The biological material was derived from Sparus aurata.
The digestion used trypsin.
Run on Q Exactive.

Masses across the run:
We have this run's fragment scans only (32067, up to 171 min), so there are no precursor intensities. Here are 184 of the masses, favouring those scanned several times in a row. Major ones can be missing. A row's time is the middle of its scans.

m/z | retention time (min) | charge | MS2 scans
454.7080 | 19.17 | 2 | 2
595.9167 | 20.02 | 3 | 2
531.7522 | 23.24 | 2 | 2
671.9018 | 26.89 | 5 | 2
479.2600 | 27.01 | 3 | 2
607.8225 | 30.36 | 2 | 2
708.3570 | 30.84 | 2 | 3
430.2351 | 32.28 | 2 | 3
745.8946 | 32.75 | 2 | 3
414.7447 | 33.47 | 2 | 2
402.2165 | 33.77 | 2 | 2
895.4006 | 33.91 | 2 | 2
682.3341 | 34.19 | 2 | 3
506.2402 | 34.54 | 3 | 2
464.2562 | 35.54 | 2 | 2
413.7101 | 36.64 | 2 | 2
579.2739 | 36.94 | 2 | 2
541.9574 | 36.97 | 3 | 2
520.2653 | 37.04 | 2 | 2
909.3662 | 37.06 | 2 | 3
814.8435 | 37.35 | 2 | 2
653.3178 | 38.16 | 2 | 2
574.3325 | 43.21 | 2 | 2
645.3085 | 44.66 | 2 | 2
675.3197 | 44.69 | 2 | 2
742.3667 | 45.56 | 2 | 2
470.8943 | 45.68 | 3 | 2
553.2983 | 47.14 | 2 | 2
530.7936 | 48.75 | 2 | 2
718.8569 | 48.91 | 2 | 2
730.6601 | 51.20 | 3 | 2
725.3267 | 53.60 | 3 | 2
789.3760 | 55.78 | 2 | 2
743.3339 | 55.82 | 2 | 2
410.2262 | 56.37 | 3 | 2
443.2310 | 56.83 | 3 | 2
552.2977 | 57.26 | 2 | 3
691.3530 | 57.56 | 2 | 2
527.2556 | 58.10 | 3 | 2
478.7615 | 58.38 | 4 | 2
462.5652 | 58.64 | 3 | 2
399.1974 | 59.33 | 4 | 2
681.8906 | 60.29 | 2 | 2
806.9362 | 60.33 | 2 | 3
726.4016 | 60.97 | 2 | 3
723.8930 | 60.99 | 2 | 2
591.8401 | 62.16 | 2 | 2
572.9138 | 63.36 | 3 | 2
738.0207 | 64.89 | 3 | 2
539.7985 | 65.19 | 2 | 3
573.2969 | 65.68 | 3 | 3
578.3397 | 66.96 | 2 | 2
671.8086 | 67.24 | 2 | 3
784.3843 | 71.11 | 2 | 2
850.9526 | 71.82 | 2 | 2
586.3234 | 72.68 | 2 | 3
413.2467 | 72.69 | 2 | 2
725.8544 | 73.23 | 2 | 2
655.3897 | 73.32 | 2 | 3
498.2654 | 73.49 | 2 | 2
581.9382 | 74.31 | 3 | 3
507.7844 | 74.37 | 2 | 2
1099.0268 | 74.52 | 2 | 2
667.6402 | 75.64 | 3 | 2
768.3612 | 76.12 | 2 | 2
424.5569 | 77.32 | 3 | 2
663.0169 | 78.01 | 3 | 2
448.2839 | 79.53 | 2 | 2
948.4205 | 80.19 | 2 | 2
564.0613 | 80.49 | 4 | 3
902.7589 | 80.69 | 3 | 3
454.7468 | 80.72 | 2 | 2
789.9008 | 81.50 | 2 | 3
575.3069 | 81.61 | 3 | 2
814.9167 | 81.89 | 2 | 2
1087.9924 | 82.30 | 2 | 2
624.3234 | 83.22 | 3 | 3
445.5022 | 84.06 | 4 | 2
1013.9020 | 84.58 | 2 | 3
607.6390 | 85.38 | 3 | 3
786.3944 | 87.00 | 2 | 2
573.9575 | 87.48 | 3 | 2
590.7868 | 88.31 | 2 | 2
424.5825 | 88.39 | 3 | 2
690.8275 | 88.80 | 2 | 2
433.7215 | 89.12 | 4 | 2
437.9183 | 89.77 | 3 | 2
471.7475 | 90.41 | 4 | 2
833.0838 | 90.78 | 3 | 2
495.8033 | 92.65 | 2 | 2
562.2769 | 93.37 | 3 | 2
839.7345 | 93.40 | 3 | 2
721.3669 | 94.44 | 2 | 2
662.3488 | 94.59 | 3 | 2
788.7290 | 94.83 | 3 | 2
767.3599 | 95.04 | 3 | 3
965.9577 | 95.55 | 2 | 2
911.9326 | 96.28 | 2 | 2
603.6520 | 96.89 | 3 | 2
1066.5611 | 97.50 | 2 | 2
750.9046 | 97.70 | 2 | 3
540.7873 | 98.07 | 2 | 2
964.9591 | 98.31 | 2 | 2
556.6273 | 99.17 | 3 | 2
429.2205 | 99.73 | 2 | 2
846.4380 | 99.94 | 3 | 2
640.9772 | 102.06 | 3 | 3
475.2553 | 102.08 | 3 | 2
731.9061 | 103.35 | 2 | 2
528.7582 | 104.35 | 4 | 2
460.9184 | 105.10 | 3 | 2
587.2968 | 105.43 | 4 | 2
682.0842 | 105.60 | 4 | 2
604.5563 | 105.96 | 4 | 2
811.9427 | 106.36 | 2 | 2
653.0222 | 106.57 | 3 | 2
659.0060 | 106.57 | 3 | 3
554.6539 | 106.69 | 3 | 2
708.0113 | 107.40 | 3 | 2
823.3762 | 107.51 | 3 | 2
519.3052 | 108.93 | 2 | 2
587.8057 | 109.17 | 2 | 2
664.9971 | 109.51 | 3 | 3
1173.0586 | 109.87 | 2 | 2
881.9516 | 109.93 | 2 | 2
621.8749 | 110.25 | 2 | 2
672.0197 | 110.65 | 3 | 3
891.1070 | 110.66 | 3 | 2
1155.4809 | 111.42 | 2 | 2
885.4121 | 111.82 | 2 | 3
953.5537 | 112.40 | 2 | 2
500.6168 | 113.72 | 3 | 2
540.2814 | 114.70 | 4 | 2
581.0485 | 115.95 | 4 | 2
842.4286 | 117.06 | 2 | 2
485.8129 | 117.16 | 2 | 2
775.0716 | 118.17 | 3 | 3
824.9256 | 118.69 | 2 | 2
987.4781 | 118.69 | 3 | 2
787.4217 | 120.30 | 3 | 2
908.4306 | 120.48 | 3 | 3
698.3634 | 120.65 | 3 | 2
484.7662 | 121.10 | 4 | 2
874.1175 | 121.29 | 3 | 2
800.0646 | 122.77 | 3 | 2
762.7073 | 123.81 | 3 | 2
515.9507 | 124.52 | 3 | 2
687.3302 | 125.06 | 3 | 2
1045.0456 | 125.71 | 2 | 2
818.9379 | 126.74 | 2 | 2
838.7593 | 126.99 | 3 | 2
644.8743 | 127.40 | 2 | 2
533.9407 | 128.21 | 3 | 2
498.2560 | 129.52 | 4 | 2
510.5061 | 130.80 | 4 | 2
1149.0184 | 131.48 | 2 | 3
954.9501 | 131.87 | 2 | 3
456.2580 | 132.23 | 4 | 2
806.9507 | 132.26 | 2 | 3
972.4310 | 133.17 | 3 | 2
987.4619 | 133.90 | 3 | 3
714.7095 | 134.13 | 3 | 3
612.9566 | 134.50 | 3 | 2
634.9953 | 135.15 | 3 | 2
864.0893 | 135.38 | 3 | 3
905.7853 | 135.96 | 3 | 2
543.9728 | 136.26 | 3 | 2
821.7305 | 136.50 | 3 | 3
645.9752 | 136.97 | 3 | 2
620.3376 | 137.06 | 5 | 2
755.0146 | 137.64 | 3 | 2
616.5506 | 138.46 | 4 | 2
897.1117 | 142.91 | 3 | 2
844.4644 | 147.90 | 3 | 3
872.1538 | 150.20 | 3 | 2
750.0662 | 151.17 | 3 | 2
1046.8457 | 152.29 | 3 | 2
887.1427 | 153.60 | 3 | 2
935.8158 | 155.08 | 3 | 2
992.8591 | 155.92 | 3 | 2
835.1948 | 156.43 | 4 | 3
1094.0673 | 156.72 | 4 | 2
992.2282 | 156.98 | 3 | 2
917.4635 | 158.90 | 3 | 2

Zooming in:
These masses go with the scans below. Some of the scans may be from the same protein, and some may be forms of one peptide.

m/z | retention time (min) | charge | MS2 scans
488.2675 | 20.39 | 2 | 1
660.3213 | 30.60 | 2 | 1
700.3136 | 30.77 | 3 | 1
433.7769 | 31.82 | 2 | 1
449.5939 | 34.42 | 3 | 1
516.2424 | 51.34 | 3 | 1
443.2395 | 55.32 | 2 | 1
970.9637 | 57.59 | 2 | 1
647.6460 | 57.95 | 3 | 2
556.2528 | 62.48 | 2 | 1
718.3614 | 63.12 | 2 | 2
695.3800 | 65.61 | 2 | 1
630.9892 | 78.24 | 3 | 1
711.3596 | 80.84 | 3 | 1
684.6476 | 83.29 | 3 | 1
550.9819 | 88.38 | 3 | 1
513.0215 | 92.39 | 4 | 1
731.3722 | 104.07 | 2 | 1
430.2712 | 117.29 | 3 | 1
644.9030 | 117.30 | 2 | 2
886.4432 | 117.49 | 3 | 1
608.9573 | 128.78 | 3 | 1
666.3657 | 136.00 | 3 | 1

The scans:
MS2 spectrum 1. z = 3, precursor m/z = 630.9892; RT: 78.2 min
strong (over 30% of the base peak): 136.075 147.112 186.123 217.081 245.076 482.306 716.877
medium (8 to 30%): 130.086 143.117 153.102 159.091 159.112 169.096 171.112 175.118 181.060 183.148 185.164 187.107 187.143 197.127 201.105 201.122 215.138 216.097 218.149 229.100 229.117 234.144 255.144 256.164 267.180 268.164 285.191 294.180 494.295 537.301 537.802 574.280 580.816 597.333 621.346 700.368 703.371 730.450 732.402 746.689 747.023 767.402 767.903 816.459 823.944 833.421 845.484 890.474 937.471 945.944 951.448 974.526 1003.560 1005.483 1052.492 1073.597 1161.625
Likeliest peptide: DEITPERIPQDDPLPR, very likely, 90%
Protein: GTPase-activating protein and VPS9 domain-containing protein 1 (GAPVD1, A0A671UMW0)
Ion assignments:
175.118,y1
217.081,a2
245.076,b2
255.144,y2-NH3
482.306,y4
597.333,y5
716.877,y12++
767.402,y13++
767.903,y13++ iso1
823.944,y14++
937.471,y8
Probably mixed in: VSVELTHSLFK (2+, m/z 630.35): y1 147.112, b2 187.107, y2 294.180, y4 494.295, y6 732.402, y7 845.484, y8 974.526, y9 1073.597

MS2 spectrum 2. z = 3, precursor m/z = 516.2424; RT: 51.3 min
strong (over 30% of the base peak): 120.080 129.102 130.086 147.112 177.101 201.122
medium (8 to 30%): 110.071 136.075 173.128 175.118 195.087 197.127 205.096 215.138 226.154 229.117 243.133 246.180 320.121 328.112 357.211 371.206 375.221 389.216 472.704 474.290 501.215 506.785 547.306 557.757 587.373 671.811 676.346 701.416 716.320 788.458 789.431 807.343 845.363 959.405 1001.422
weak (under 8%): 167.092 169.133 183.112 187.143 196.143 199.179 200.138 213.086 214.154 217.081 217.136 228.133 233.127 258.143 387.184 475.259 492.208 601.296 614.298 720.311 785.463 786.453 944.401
Likeliest peptide: GFDLIGHSNSDQEK, near certain, 99%
Protein: Rho guanine nucleotide exchange factor (GEF) 1 (arhgef1, A0A671WCT3)
Ion assignments:
110.071,H immonium
120.080,F immonium
129.102,y1-H2O
130.086,y1-NH3
147.112,y1
167.092,internal GH-CO
177.101,a2
195.087,internal GH
201.122,internal DL-CO
205.096,b2
229.117,internal DL
258.143,y2-H2O
320.121,b3
387.184,y3-NH3
472.704,y8++
492.208,y9-H2O++
501.215,y9++
557.757,y10++
614.298,y11++
671.811,y12++
720.311,y6
807.343,y7
944.401,y8
1001.422,y9
Probably mixed in: KPYPDDENLVEVK (3+, m/z 515.93): b2 226.154, y2 246.180, y3 375.221, b3 389.216, y4 474.290, y5 587.373, b5 601.296, y6 701.416, b6 716.320, b7 845.363, b8 959.405

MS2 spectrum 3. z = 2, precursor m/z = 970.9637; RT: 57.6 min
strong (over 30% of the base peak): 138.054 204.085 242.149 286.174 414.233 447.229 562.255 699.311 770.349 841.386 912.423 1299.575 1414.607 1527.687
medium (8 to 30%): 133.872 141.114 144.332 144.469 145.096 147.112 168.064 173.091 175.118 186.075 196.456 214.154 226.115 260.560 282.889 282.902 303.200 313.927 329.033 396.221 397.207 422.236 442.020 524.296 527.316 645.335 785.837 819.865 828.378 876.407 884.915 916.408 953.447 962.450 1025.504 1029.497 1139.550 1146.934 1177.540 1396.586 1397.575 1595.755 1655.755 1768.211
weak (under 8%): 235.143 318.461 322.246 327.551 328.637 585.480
Likeliest peptide: TALQIDC(+57.02)NIAAAHDGTNR, near certain, 99%
Protein: Translocase of outer mitochondrial membrane 34 (tomm34, A0A671URR4)
Ion assignments:
145.096,a2
173.091,b2
175.118,y1
214.154,internal LQ-CO
242.149,internal LQ
286.174,b3
396.221,b4-H2O
397.207,b4-NH3
414.233,b4
447.229,y4
527.316,b5
562.255,y5
699.311,y6
770.349,y7
819.865,y15-NH3++
828.378,y15++
841.386,y8
876.407,y16-NH3++
884.915,y16++
912.423,y9
916.408,b8
962.450,parent-NH3++
1025.504,y10
1029.497,b9
1139.550,y11
1299.575,y12
1396.586,y13-H2O
1397.575,y13-NH3
1414.607,y13
1527.687,y14
1655.755,y15

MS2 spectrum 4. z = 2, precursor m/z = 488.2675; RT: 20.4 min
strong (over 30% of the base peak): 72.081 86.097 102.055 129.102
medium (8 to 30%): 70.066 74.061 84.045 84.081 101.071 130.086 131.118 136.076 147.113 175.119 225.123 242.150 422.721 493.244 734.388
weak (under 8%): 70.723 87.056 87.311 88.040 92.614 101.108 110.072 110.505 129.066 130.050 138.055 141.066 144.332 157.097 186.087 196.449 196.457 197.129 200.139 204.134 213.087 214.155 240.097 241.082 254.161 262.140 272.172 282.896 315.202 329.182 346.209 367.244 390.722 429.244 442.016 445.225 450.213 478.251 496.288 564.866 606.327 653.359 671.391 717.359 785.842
Likeliest peptide: LQQIM(+15.99)QAK, near certain, 99%
Protein: Protein polybromo-1 (pbrm1l, A0A671VR53)
Ion assignments:
84.045,Q-NH3 immonium
84.081,K-NH3 immonium
86.097,L/I immonium
101.071,Q immonium
101.108,K immonium
129.102,y1-H2O
130.086,y1-NH3
147.113,y1
200.139,y2-H2O
214.155,a2
225.123,b2-NH3
242.150,b2
329.182,y3-NH3
346.209,y3
429.244,y4-CH4SO
493.244,y4
606.327,y5
717.359,y6-NH3
734.388,y6

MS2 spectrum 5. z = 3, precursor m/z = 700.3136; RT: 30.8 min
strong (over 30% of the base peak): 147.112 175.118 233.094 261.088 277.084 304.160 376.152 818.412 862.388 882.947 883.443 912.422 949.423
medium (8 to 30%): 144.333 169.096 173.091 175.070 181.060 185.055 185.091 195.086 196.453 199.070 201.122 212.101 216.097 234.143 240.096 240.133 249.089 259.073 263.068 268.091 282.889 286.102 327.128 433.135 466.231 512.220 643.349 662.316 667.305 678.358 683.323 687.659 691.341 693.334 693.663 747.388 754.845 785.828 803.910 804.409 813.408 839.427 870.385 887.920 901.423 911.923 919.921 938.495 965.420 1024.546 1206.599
Likeliest peptide: M(+15.99)EVSQGESSAKPAAEDMTSK, very likely, 90%
Protein: type I protein arginine methyltransferase (PRMT1, A0A671YIK0)
Ion assignments:
147.112,y1
234.143,y2
240.133,internal PAA
249.089,a2
259.073,b2-H2O
277.084,b2
376.152,b3
466.231,y4
754.845,y15++
862.388,y17++
911.923,y18++
912.422,y18++ iso1
949.423,y9

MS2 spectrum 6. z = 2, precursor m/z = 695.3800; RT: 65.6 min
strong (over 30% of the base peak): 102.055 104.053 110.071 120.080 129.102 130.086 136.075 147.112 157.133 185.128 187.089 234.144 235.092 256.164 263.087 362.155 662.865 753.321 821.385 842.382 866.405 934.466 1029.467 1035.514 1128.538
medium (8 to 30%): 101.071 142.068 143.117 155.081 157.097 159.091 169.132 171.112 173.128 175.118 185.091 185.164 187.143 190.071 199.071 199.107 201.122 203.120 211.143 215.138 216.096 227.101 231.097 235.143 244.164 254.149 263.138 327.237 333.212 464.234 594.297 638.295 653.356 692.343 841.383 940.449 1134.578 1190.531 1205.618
Likeliest peptide: LAAVTLETEEVSK, near certain, 99%
Protein: Rho GTPase activating protein 4 (ARHGAP4, A0A671UBH8)
Ion assignments:
102.055,E immonium
129.102,y1-H2O
130.086,y1-NH3
147.112,y1
157.133,a2
185.128,b2
234.144,y2
256.164,b3
333.212,y3
692.343,y6
821.385,y7
934.466,y8
1035.514,y9
1134.578,y10
1205.618,y11
Probably mixed in: MMVYLDSSTESK (2+, m/z 695.81): b2 263.087, b3 362.155, y4 464.234, y6 638.295, y7 753.321, y8 866.405, y9 1029.467, y10 1128.538

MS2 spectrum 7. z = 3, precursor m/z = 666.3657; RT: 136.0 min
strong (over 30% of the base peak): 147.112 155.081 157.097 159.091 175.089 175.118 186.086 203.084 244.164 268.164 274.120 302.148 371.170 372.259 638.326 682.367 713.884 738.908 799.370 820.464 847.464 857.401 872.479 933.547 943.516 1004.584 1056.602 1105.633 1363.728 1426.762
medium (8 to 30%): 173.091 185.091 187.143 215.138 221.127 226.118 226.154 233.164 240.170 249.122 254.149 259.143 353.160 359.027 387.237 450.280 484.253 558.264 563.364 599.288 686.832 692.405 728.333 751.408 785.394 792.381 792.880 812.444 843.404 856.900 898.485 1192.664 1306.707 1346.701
Likeliest peptide: GVFPGIPSWIAGNTEVKPK, near certain, 99%
Protein: Rho guanine nucleotide exchange factor (GEF) 1 (arhgef1, A0A671WCT3)
Ion assignments:
147.112,y1
157.097,b2
159.091,W immonium
226.154,y2-H2O
244.164,y2
268.164,internal PGI
302.148,internal FPG
353.160,internal PSW-H2O
371.170,internal PSW
372.259,y3
484.253,internal IPSW
638.326,internal PGIPSW
713.884,y13++
847.464,y16++
872.479,y8
943.516,y9
1056.602,y10
1426.762,y13
Probably mixed in: MAATFIGNSTAIQELFKR (3+, m/z 666.69): y1 175.118, b2 203.084, b3 274.120, y3 450.280, y4 563.364, y5 692.405, y6 820.464, y7 933.547, y8 1004.584, y9 1105.633, y10 1192.664, y11 1306.707, y12 1363.728

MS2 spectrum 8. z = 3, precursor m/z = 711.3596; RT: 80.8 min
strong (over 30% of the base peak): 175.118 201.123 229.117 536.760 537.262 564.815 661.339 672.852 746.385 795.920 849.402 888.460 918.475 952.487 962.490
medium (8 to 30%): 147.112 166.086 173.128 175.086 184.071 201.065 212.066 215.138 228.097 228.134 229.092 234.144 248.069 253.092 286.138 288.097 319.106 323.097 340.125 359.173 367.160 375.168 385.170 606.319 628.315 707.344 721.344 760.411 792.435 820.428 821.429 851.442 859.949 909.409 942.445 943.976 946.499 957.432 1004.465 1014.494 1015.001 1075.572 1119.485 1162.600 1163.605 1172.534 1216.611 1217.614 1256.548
Likeliest peptide: NNQGQVFSEPFQQLPSRR, very likely, 90%
Protein: Protein polybromo-1 (pbrm1l, A0A671VR53)
Ion assignments:
175.118,y1
212.066,b2-NH3
229.092,b2
340.125,b3-NH3
564.815,y9++
672.852,y11++
746.385,y12++
795.920,y13++
851.442,y14-NH3++
859.949,y14++
888.460,y15++
943.976,y16-NH3++
952.487,y16++

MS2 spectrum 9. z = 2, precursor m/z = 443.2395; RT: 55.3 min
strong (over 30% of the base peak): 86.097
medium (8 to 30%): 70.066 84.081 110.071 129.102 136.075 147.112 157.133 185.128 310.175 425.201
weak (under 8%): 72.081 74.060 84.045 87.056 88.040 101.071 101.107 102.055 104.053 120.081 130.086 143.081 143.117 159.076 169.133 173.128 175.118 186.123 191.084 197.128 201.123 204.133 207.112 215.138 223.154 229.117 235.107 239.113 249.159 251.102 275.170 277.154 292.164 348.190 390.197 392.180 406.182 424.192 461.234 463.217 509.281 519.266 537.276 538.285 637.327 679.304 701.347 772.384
Likeliest peptide: LAYIDYK, near certain, 99%
Protein: Translocase of outer mitochondrial membrane 34 (tomm34, A0A671URR4)
Ion assignments:
84.081,K-NH3 immonium
86.097,L/I immonium
88.040,D immonium
101.107,K immonium
129.102,y1-H2O
130.086,y1-NH3
136.075,Y immonium
147.112,y1
157.133,a2
185.128,b2
201.123,internal ID-CO
207.112,internal AY-CO
229.117,internal ID
235.107,internal AY
249.159,internal YI-CO
277.154,internal YI
292.164,y2-H2O
310.175,y2
348.190,b3
392.180,internal YID
425.201,y3
463.217,internal AYID
538.285,y4
701.347,y5
772.384,y6

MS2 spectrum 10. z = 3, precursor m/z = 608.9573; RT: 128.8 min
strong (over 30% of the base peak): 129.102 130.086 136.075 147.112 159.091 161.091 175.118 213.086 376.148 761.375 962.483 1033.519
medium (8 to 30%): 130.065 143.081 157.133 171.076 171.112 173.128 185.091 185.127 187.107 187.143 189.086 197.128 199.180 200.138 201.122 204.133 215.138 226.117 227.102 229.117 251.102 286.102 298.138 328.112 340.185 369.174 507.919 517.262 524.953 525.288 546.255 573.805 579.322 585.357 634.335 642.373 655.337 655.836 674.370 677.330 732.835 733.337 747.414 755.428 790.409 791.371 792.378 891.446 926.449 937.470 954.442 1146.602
Likeliest peptide: TSDPDYLAAVDRWMGK, near certain, 99%
Protein: Beta-galactosidase (GLB1, A0A671UKD2)
Ion assignments:
129.102,y1-H2O
130.086,y1-NH3
136.075,Y immonium
143.081,internal AA
147.112,y1
157.133,internal LA-CO
159.091,W immonium
161.091,a2
171.076,b2-H2O
171.112,internal AV
185.091,internal DP-CO
185.127,internal LA
187.107,y2-NH3
189.086,b2
204.133,y2
213.086,internal DP
286.102,b3-H2O
328.112,internal DPD
376.148,internal PDY
507.919,y13+++
517.262,y9++
573.805,y10++
655.337,y11++
655.836,y11++ iso1
761.375,y13++
792.378,y6
891.446,y7
962.483,y8
1033.519,y9
1146.602,y10

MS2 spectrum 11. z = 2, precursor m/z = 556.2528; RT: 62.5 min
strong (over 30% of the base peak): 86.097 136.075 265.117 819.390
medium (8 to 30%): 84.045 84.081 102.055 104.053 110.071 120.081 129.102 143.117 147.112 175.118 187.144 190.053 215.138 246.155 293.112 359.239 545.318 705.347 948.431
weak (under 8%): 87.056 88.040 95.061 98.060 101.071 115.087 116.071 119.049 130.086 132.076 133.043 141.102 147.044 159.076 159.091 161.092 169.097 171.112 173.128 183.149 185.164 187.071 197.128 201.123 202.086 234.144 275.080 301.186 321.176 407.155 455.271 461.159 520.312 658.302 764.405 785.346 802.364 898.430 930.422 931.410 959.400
Likeliest peptide: YENC(+57.02)WLAR, near certain, 99%
Protein: phosphoenolpyruvate carboxykinase (GTP) (LOC115570473, A0A671VLK4)
Ion assignments:
84.045,E-H2O immonium
86.097,L/I immonium
87.056,N immonium
102.055,E immonium
133.043,C(cam) immonium
136.075,Y immonium
159.091,W immonium
175.118,y1
246.155,y2
265.117,a2
275.080,internal NC(+57.02)
293.112,b2
359.239,y3
407.155,b3
461.159,internal NC(+57.02)W
545.318,y4
705.347,y5
802.364,y6-NH3
819.390,y6
930.422,y7-H2O
931.410,y7-NH3
948.431,y7

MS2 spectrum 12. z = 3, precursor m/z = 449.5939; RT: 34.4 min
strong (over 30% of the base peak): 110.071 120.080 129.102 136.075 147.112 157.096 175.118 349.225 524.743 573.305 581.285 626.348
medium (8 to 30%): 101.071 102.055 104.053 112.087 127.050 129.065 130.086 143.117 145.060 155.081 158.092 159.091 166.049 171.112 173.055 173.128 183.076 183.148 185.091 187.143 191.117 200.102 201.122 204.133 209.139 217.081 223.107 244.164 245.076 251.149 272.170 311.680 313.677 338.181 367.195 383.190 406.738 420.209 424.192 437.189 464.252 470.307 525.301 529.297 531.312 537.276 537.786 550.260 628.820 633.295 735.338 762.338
Likeliest peptide: KIPEGPVPPSTPK, near certain, 99%
Protein: Beta-galactosidase (GLB1, A0A671UKD2)
Ion assignments:
102.055,E immonium
129.102,y1-H2O
130.086,y1-NH3
147.112,y1
244.164,y2
311.680,b6++
313.677,y6++
525.301,b5
529.297,y5
626.348,y6

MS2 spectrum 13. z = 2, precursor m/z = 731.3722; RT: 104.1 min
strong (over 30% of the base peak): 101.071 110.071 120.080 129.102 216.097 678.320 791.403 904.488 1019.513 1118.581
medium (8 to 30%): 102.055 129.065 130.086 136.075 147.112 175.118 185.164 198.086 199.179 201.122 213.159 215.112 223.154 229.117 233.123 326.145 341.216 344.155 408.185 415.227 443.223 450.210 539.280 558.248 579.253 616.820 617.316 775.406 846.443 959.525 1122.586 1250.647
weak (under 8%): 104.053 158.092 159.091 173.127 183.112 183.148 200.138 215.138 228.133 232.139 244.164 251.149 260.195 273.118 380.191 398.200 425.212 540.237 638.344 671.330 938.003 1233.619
Likeliest peptide: AGSQVDILVESMGR, near certain, 99%
Protein: Beta-galactosidase (GLB1, A0A671UKD2)
Ion assignments:
101.071,a2
102.055,E immonium
104.053,M immonium
129.065,b2
158.092,y1-NH3
175.118,y1
198.086,b3-H2O
200.138,internal QV-CO
201.122,internal DI-CO
215.112,y2-NH3
216.097,b3
228.133,internal QV
229.117,internal DI
232.139,y2
273.118,internal GSQ
326.145,b4-H2O
344.155,b4
415.227,a5
425.212,b5-H2O
443.223,b5
450.210,y4
540.237,b6-H2O
558.248,b6
579.253,y5
671.330,b7
678.320,y6
791.403,y7
904.488,y8
1019.513,y9
1118.581,y10
Probably mixed in: VIQYLAHVASSFK (2+, m/z 731.91): y1 147.112, b2 213.159, b3 341.216, y5 539.280, y6 638.344, y7 775.406, y8 846.443, y9 959.525, y10 1122.586, y11 1250.647

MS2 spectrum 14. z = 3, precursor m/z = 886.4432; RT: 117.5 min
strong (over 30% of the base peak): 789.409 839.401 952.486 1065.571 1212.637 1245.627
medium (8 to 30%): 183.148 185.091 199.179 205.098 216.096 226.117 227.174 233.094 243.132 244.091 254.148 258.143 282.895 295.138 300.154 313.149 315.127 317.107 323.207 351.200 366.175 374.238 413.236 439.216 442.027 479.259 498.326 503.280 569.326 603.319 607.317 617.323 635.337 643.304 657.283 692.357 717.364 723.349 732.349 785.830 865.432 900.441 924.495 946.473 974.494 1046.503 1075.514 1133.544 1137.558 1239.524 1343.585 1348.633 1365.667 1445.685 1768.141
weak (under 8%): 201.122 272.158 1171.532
Likeliest peptide: TMILQHDIIFPSQSEQPGPVYEK, near certain, 99%
Protein: Rho GTPase activating protein 4 (ARHGAP4, A0A671UBH8)
Ion assignments:
185.091,internal PS
199.179,internal IL-CO
205.098,a2
216.096,internal SQ
226.117,internal QP
227.174,internal IL
233.094,b2
254.148,internal GPV
258.143,y2-H2O
295.138,internal PSQ-H2O
313.149,internal PSQ
351.200,internal PGPV
366.175,internal HDI
439.216,y3
479.259,internal HDII
617.323,y5-H2O
635.337,y5
643.304,internal PGPVYE
657.283,internal PSQSEQ
692.357,y6
723.349,y13++
789.409,y7
839.401,b7
900.441,y8-NH3
924.495,a8
952.486,b8
1046.503,y9
1065.571,b9
1133.544,y10
1212.637,b10
1348.633,y12
1445.685,y13

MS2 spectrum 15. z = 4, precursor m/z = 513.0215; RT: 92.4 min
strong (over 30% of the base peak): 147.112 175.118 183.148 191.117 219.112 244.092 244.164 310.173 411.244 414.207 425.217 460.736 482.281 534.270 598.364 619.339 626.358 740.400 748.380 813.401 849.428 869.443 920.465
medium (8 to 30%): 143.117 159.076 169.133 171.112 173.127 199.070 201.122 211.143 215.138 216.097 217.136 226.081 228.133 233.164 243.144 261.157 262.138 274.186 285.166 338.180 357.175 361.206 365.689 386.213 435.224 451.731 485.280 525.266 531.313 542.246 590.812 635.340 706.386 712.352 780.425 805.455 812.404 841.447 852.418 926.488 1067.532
Likeliest peptide: RQEVINELFATEHAHVR, near certain, 99%
Protein: Rho guanine nucleotide exchange factor (GEF) 1 (arhgef1, A0A671WCT3)
Ion assignments:
175.118,y1
191.117,internal FA-CO
216.097,internal NE-CO
219.112,internal FA
226.081,internal NE-H2O
228.133,internal IN
233.164,internal LF-CO
244.092,internal NE
261.157,internal LF
274.186,y2
285.166,b2
310.173,y5++
357.175,internal QEV
365.689,y6-H2O++
386.213,a3
411.244,y3
414.207,b3
425.217,y7++
435.224,b7++
451.731,y8-H2O++
460.736,y8++
482.281,y4
525.266,y9-H2O++
534.270,y9++
590.812,y10++
598.364,a5
619.339,y5
626.358,b5
712.352,y12++
740.400,b6
748.380,y6
841.447,a7
849.428,y7
852.418,b7-NH3
869.443,b7
920.465,y8
1067.532,y9

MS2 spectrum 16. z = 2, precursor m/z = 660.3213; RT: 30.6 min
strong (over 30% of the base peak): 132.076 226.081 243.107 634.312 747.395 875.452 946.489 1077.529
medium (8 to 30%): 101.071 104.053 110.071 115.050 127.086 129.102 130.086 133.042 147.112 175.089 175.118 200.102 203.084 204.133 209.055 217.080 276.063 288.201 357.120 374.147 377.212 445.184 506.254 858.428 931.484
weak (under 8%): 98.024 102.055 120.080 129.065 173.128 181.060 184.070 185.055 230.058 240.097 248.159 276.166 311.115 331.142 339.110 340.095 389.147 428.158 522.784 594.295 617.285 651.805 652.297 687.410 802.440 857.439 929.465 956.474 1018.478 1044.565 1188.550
Likeliest peptide: NQMAQIQETTR, near certain, 99%
Protein: GTPase-activating protein and VPS9 domain-containing protein 1 (GAPVD1, A0A671UMW0)
Ion assignments:
101.071,Q immonium
102.055,E immonium
104.053,M immonium
175.089,internal MA-CO
175.118,y1
200.102,internal AQ
203.084,internal MA
226.081,b2-NH3
243.107,b2
276.166,y2
331.142,internal QMA
357.120,b3-NH3
374.147,b3
377.212,y3
428.158,b4-NH3
445.184,b4
506.254,y4
594.295,y10-H2O++
617.285,y5-NH3
634.312,y5
651.805,parent-NH3++
747.395,y6
857.439,y7-H2O
858.428,y7-NH3
875.452,y7
929.465,y8-NH3
946.489,y8
1077.529,y9
1188.550,y10-NH3

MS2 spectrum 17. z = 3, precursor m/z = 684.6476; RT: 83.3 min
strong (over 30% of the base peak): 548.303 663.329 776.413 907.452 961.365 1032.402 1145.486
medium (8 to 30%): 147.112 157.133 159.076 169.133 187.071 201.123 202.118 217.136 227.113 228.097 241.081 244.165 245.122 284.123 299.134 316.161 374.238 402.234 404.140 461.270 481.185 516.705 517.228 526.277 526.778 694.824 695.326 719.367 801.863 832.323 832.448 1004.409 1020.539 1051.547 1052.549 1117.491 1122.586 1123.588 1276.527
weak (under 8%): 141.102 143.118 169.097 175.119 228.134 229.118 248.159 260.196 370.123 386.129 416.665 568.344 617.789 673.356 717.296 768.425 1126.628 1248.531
Likeliest peptide: DAVRDC(+57.02)DEALMIDSSNIK, near certain, 99%
Protein: Translocase of outer mitochondrial membrane 34 (tomm34, A0A671URR4)
Ion assignments:
147.112,y1
159.076,a2
187.071,b2
201.123,internal ID-CO
228.134,internal NI
229.118,internal ID
260.196,y2
374.238,y3
404.140,internal DSSN
416.665,b7++
461.270,y4
481.185,b8++
516.705,b9++
548.303,y5
663.329,y6
717.296,b6
776.413,y7
832.323,b7
907.452,y8
961.365,b8
1004.409,a9
1020.539,y9
1032.402,b9
1117.491,a10
1145.486,b10
1248.531,a11
1276.527,b11

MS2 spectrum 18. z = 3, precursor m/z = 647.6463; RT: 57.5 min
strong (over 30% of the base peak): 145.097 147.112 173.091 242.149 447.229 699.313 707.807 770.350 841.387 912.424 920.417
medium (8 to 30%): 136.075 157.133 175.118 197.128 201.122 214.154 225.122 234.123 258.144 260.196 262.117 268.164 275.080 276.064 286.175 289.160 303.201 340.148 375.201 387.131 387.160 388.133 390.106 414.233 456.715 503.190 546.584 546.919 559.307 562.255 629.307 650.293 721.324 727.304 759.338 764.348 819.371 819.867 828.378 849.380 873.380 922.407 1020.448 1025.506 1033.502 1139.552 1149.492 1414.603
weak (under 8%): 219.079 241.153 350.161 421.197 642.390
The same neutral mass as scan 3, in a different charge state and at about the same time. Shared peaks include scan 3's y6, y7, y8, y9, y10, y11, y13 and y15++.
Likeliest peptide: TALQIDC(+57.02)NIAAAHDGTNR, near certain, 99%
Protein: Translocase of outer mitochondrial membrane 34 (tomm34, A0A671URR4)
Ion assignments:
145.097,a2
173.091,b2
175.118,y1
214.154,internal LQ-CO
242.149,internal LQ
268.164,b3-H2O
275.080,internal C(+57.02)N
276.064,internal DC(+57.02)
286.175,b3
289.160,y2
350.161,y6++
390.106,internal DC(+57.02)N
414.233,b4
421.197,y8++
447.229,y4
456.715,y9++
503.190,internal IDC(+57.02)N
562.255,y5
650.293,y12++
699.313,y6
707.807,y13++
764.348,y14++
770.350,y7
819.371,y15-H2O++
819.867,y15-NH3++
828.378,y15++
841.387,y8
912.424,y9
1025.506,y10
1139.552,y11
1414.603,y13
Probably mixed in: RDDVSWNFEK (2+, m/z 648.30): y1 147.112, b3 387.160, b6 759.338, b7 873.380, b8 1020.448, b9 1149.492

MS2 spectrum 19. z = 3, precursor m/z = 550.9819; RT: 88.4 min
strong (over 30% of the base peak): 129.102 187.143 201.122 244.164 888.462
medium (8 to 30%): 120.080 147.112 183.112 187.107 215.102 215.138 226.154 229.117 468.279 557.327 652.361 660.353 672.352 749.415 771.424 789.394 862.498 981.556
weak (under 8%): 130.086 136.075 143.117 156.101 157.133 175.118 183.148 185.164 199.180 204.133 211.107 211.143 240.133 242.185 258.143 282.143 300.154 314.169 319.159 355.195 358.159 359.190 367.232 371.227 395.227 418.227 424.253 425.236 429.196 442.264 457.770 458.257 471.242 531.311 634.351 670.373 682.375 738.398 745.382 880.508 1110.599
Likeliest peptide: EVAIKEPLVDVVDPK, near certain, 99%
Protein: type I protein arginine methyltransferase (PRMT1, A0A671YIK0)
Ion assignments:
129.102,y1-H2O
130.086,y1-NH3
147.112,y1
183.148,internal PL-CO
187.107,internal VD-CO
201.122,a2
211.107,b2-H2O
211.143,internal PL
215.102,internal VD
226.154,y2-H2O
229.117,b2
240.133,internal KE-H2O
242.185,internal IK
244.164,y2
258.143,internal KE
282.143,b3-H2O
300.154,b3
314.169,internal VDV
355.195,internal KEP
359.190,y3
371.227,internal IKE
395.227,b4-H2O
425.236,internal PLVD
429.196,internal DVVD
442.264,internal AIKE
458.257,y4
468.279,internal IKEP
557.327,y5
652.361,b6-H2O
670.373,b6
672.352,y6
749.415,b7-H2O
771.424,y7
862.498,b8-H2O
880.508,b8
981.556,y9
1110.599,y10

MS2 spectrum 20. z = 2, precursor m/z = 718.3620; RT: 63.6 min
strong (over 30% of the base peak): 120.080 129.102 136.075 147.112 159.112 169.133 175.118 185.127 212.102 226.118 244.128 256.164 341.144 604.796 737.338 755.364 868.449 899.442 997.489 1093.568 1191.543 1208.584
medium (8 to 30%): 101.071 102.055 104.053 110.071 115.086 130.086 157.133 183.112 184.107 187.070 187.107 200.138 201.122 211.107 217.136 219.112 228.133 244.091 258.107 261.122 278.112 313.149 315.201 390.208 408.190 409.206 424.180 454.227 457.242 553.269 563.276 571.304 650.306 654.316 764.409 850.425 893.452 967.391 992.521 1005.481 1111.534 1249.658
Likeliest peptide: LNPNEITTYTNR, near certain, 99%
Protein: Translocase of outer mitochondrial membrane 34 (tomm34, A0A671URR4)
Ion assignments:
102.055,E immonium
136.075,Y immonium
175.118,y1
200.138,a2
211.107,b2-NH3
228.133,b2
341.144,internal PNE
390.208,y3
454.227,internal PNEI
553.269,y4
604.796,y10++
654.316,y5
755.364,y6
868.449,y7
997.489,y8
1111.534,y9
1208.584,y10

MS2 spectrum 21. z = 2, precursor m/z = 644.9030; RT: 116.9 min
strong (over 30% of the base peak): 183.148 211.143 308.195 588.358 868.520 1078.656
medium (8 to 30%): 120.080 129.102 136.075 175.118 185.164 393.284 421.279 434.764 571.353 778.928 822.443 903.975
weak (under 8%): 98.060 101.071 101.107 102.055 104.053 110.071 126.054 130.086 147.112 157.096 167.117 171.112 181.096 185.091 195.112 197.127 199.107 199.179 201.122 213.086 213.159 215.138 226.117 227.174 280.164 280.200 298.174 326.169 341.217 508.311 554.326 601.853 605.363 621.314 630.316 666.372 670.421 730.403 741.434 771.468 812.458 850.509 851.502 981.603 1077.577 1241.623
Likeliest peptide: LPPIPTVPLSVR, near certain, 99%
Protein: Translocase of outer mitochondrial membrane 34 (tomm34, A0A671URR4)
Ion assignments:
167.117,internal PP-CO
171.112,internal PT-CO
175.118,y1
181.096,internal PT-H2O
183.148,a2
195.112,internal PP
197.127,internal VP
199.107,internal PT
201.122,internal TV
211.143,b2
280.164,internal PTV-H2O
280.200,a3
298.174,internal PTV
308.195,b3
393.284,a4
421.279,b4
434.764,y8++
508.311,internal PIPTV
554.326,y5-NH3
571.353,y5
588.358,y11++
605.363,internal PPIPTV
670.421,y6
771.468,y7
850.509,y8-H2O
868.520,y8
981.603,y9
1078.656,y10

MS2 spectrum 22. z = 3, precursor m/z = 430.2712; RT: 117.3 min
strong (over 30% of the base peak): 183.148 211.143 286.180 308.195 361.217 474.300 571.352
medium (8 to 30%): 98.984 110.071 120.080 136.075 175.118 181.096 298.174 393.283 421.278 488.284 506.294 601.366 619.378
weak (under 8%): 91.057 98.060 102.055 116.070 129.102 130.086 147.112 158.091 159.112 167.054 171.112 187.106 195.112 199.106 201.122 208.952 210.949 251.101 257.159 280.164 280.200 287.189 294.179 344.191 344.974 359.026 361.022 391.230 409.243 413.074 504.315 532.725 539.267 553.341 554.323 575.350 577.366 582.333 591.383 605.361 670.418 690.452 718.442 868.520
The same neutral mass as scan 21, at another charge and at about the same time. Shared peaks include scan 21's b2, b3, b4, y1, y5, y6 and y8.
Likeliest peptide: LPPIPTVPLSVR, near certain, 99%
Protein: Translocase of outer mitochondrial membrane 34 (tomm34, A0A671URR4)
Ion assignments:
158.091,y1-NH3
159.112,internal SV-CO
171.112,internal PT-CO
175.118,y1
181.096,internal PT-H2O
183.148,a2
187.106,internal SV
195.112,internal PP
199.106,internal PT
201.122,internal TV
211.143,b2
257.159,y2-NH3
280.164,internal PTV-H2O
280.200,a3
286.180,y5++
298.174,internal PTV
308.195,b3
344.191,y3-NH3
361.217,y3
393.283,a4
409.243,internal PIPT
421.278,b4
474.300,y4
506.294,internal PPIPT
553.341,y5-H2O
554.323,y5-NH3
571.352,y5
591.383,a6
601.366,b6-H2O
605.361,internal PPIPTV
619.378,b6
670.418,y6
690.452,a7
718.442,b7
868.520,y8

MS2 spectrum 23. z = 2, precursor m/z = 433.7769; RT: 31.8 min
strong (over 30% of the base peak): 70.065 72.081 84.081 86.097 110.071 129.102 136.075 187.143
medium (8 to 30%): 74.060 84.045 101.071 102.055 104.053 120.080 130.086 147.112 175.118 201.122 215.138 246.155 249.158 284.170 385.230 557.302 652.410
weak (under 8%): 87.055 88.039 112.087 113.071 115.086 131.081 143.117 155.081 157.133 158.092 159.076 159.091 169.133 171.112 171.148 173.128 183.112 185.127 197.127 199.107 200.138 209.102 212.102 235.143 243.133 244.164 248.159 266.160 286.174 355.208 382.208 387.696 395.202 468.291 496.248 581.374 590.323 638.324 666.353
Likeliest peptide: TLALIAHK, near certain, 99%
Protein: RNA helicase (DDX39A, A0A671VHE6)
Ion assignments:
74.060,a1
84.081,K-NH3 immonium
86.097,L/I immonium
110.071,H immonium
129.102,y1-H2O
130.086,y1-NH3
147.112,y1
187.143,a2
197.127,b2-H2O
215.138,b2
266.160,y2-H2O
284.170,y2
286.174,b3
355.208,y3
468.291,y4
581.374,y5
652.410,y6

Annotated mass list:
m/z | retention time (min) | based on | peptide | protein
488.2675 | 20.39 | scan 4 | LQQIM(+15.99)QAK | pbrm1l
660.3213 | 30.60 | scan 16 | NQMAQIQETTR | GAPVD1
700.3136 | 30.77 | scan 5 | M(+15.99)EVSQGESSAKPAAEDMTSK | PRMT1
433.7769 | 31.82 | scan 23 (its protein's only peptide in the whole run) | TLALIAHK | DDX39A (rests on one peptide)
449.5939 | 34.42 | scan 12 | KIPEGPVPPSTPK | GLB1
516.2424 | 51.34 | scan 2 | GFDLIGHSNSDQEK | arhgef1
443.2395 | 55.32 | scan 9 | LAYIDYK | tomm34
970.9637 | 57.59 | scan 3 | TALQIDC(+57.02)NIAAAHDGTNR | tomm34
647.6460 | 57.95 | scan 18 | TALQIDC(+57.02)NIAAAHDGTNR | tomm34
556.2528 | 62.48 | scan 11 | YENC(+57.02)WLAR | phosphoenolpyruvate carboxykinase (GTP) (A0A671VLK4)
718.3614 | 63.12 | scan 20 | LNPNEITTYTNR | tomm34
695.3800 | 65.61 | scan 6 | LAAVTLETEEVSK | ARHGAP4
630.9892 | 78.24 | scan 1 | DEITPERIPQDDPLPR | GAPVD1
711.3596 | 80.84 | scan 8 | NNQGQVFSEPFQQLPSRR | pbrm1l
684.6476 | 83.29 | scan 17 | DAVRDC(+57.02)DEALMIDSSNIK | tomm34
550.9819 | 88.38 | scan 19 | EVAIKEPLVDVVDPK | PRMT1
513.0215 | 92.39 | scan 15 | RQEVINELFATEHAHVR | arhgef1
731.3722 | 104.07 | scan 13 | AGSQVDILVESMGR | GLB1
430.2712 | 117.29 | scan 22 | LPPIPTVPLSVR | tomm34
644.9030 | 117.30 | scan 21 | LPPIPTVPLSVR | tomm34
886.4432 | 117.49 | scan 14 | TMILQHDIIFPSQSEQPGPVYEK | ARHGAP4
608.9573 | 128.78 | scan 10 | TSDPDYLAAVDRWMGK | GLB1
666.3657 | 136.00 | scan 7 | GVFPGIPSWIAGNTEVKPK | arhgef1

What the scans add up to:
- Scans 1 and 16: 2 peptides of GTPase-activating protein and VPS9 domain-containing protein 1 (GAPVD1, A0A671UMW0). These scans cover residues 1029-1044 and 1183-1193 of its 1485 residues.
- Scans 2, 7 and 15: 3 peptides of Rho guanine nucleotide exchange factor (GEF) 1 (arhgef1, A0A671WCT3). These scans cover residues 312-330, 566-582 and 978-991 of its 1127 residues.
- Scans 3, 9, 17, 18, 20, 21 and 22: 5 peptides of Translocase of outer mitochondrial membrane 34 (tomm34, A0A671URR4). These scans cover residues 110-134, 151-162, 230-241 and 253-270 of its 316 residues.
- Scans 4 and 8: 2 peptides of Protein polybromo-1 (pbrm1l, A0A671VR53). These scans cover residues 407-424 and 485-492 of its 1667 residues.
- Scans 5 and 19: 2 peptides of type I protein arginine methyltransferase (PRMT1, A0A671YIK0). These scans cover residues 8-27 and 206-220 of its 348 residues.
- Scans 6 and 14: 2 peptides of Rho GTPase activating protein 4 (ARHGAP4, A0A671UBH8). These scans cover residues 356-368 and 667-689 of its 939 residues.
- Scans 10, 12 and 13: 3 peptides of Beta-galactosidase (GLB1, A0A671UKD2). These scans cover residues 153-168, 361-373 and 471-484 of its 657 residues.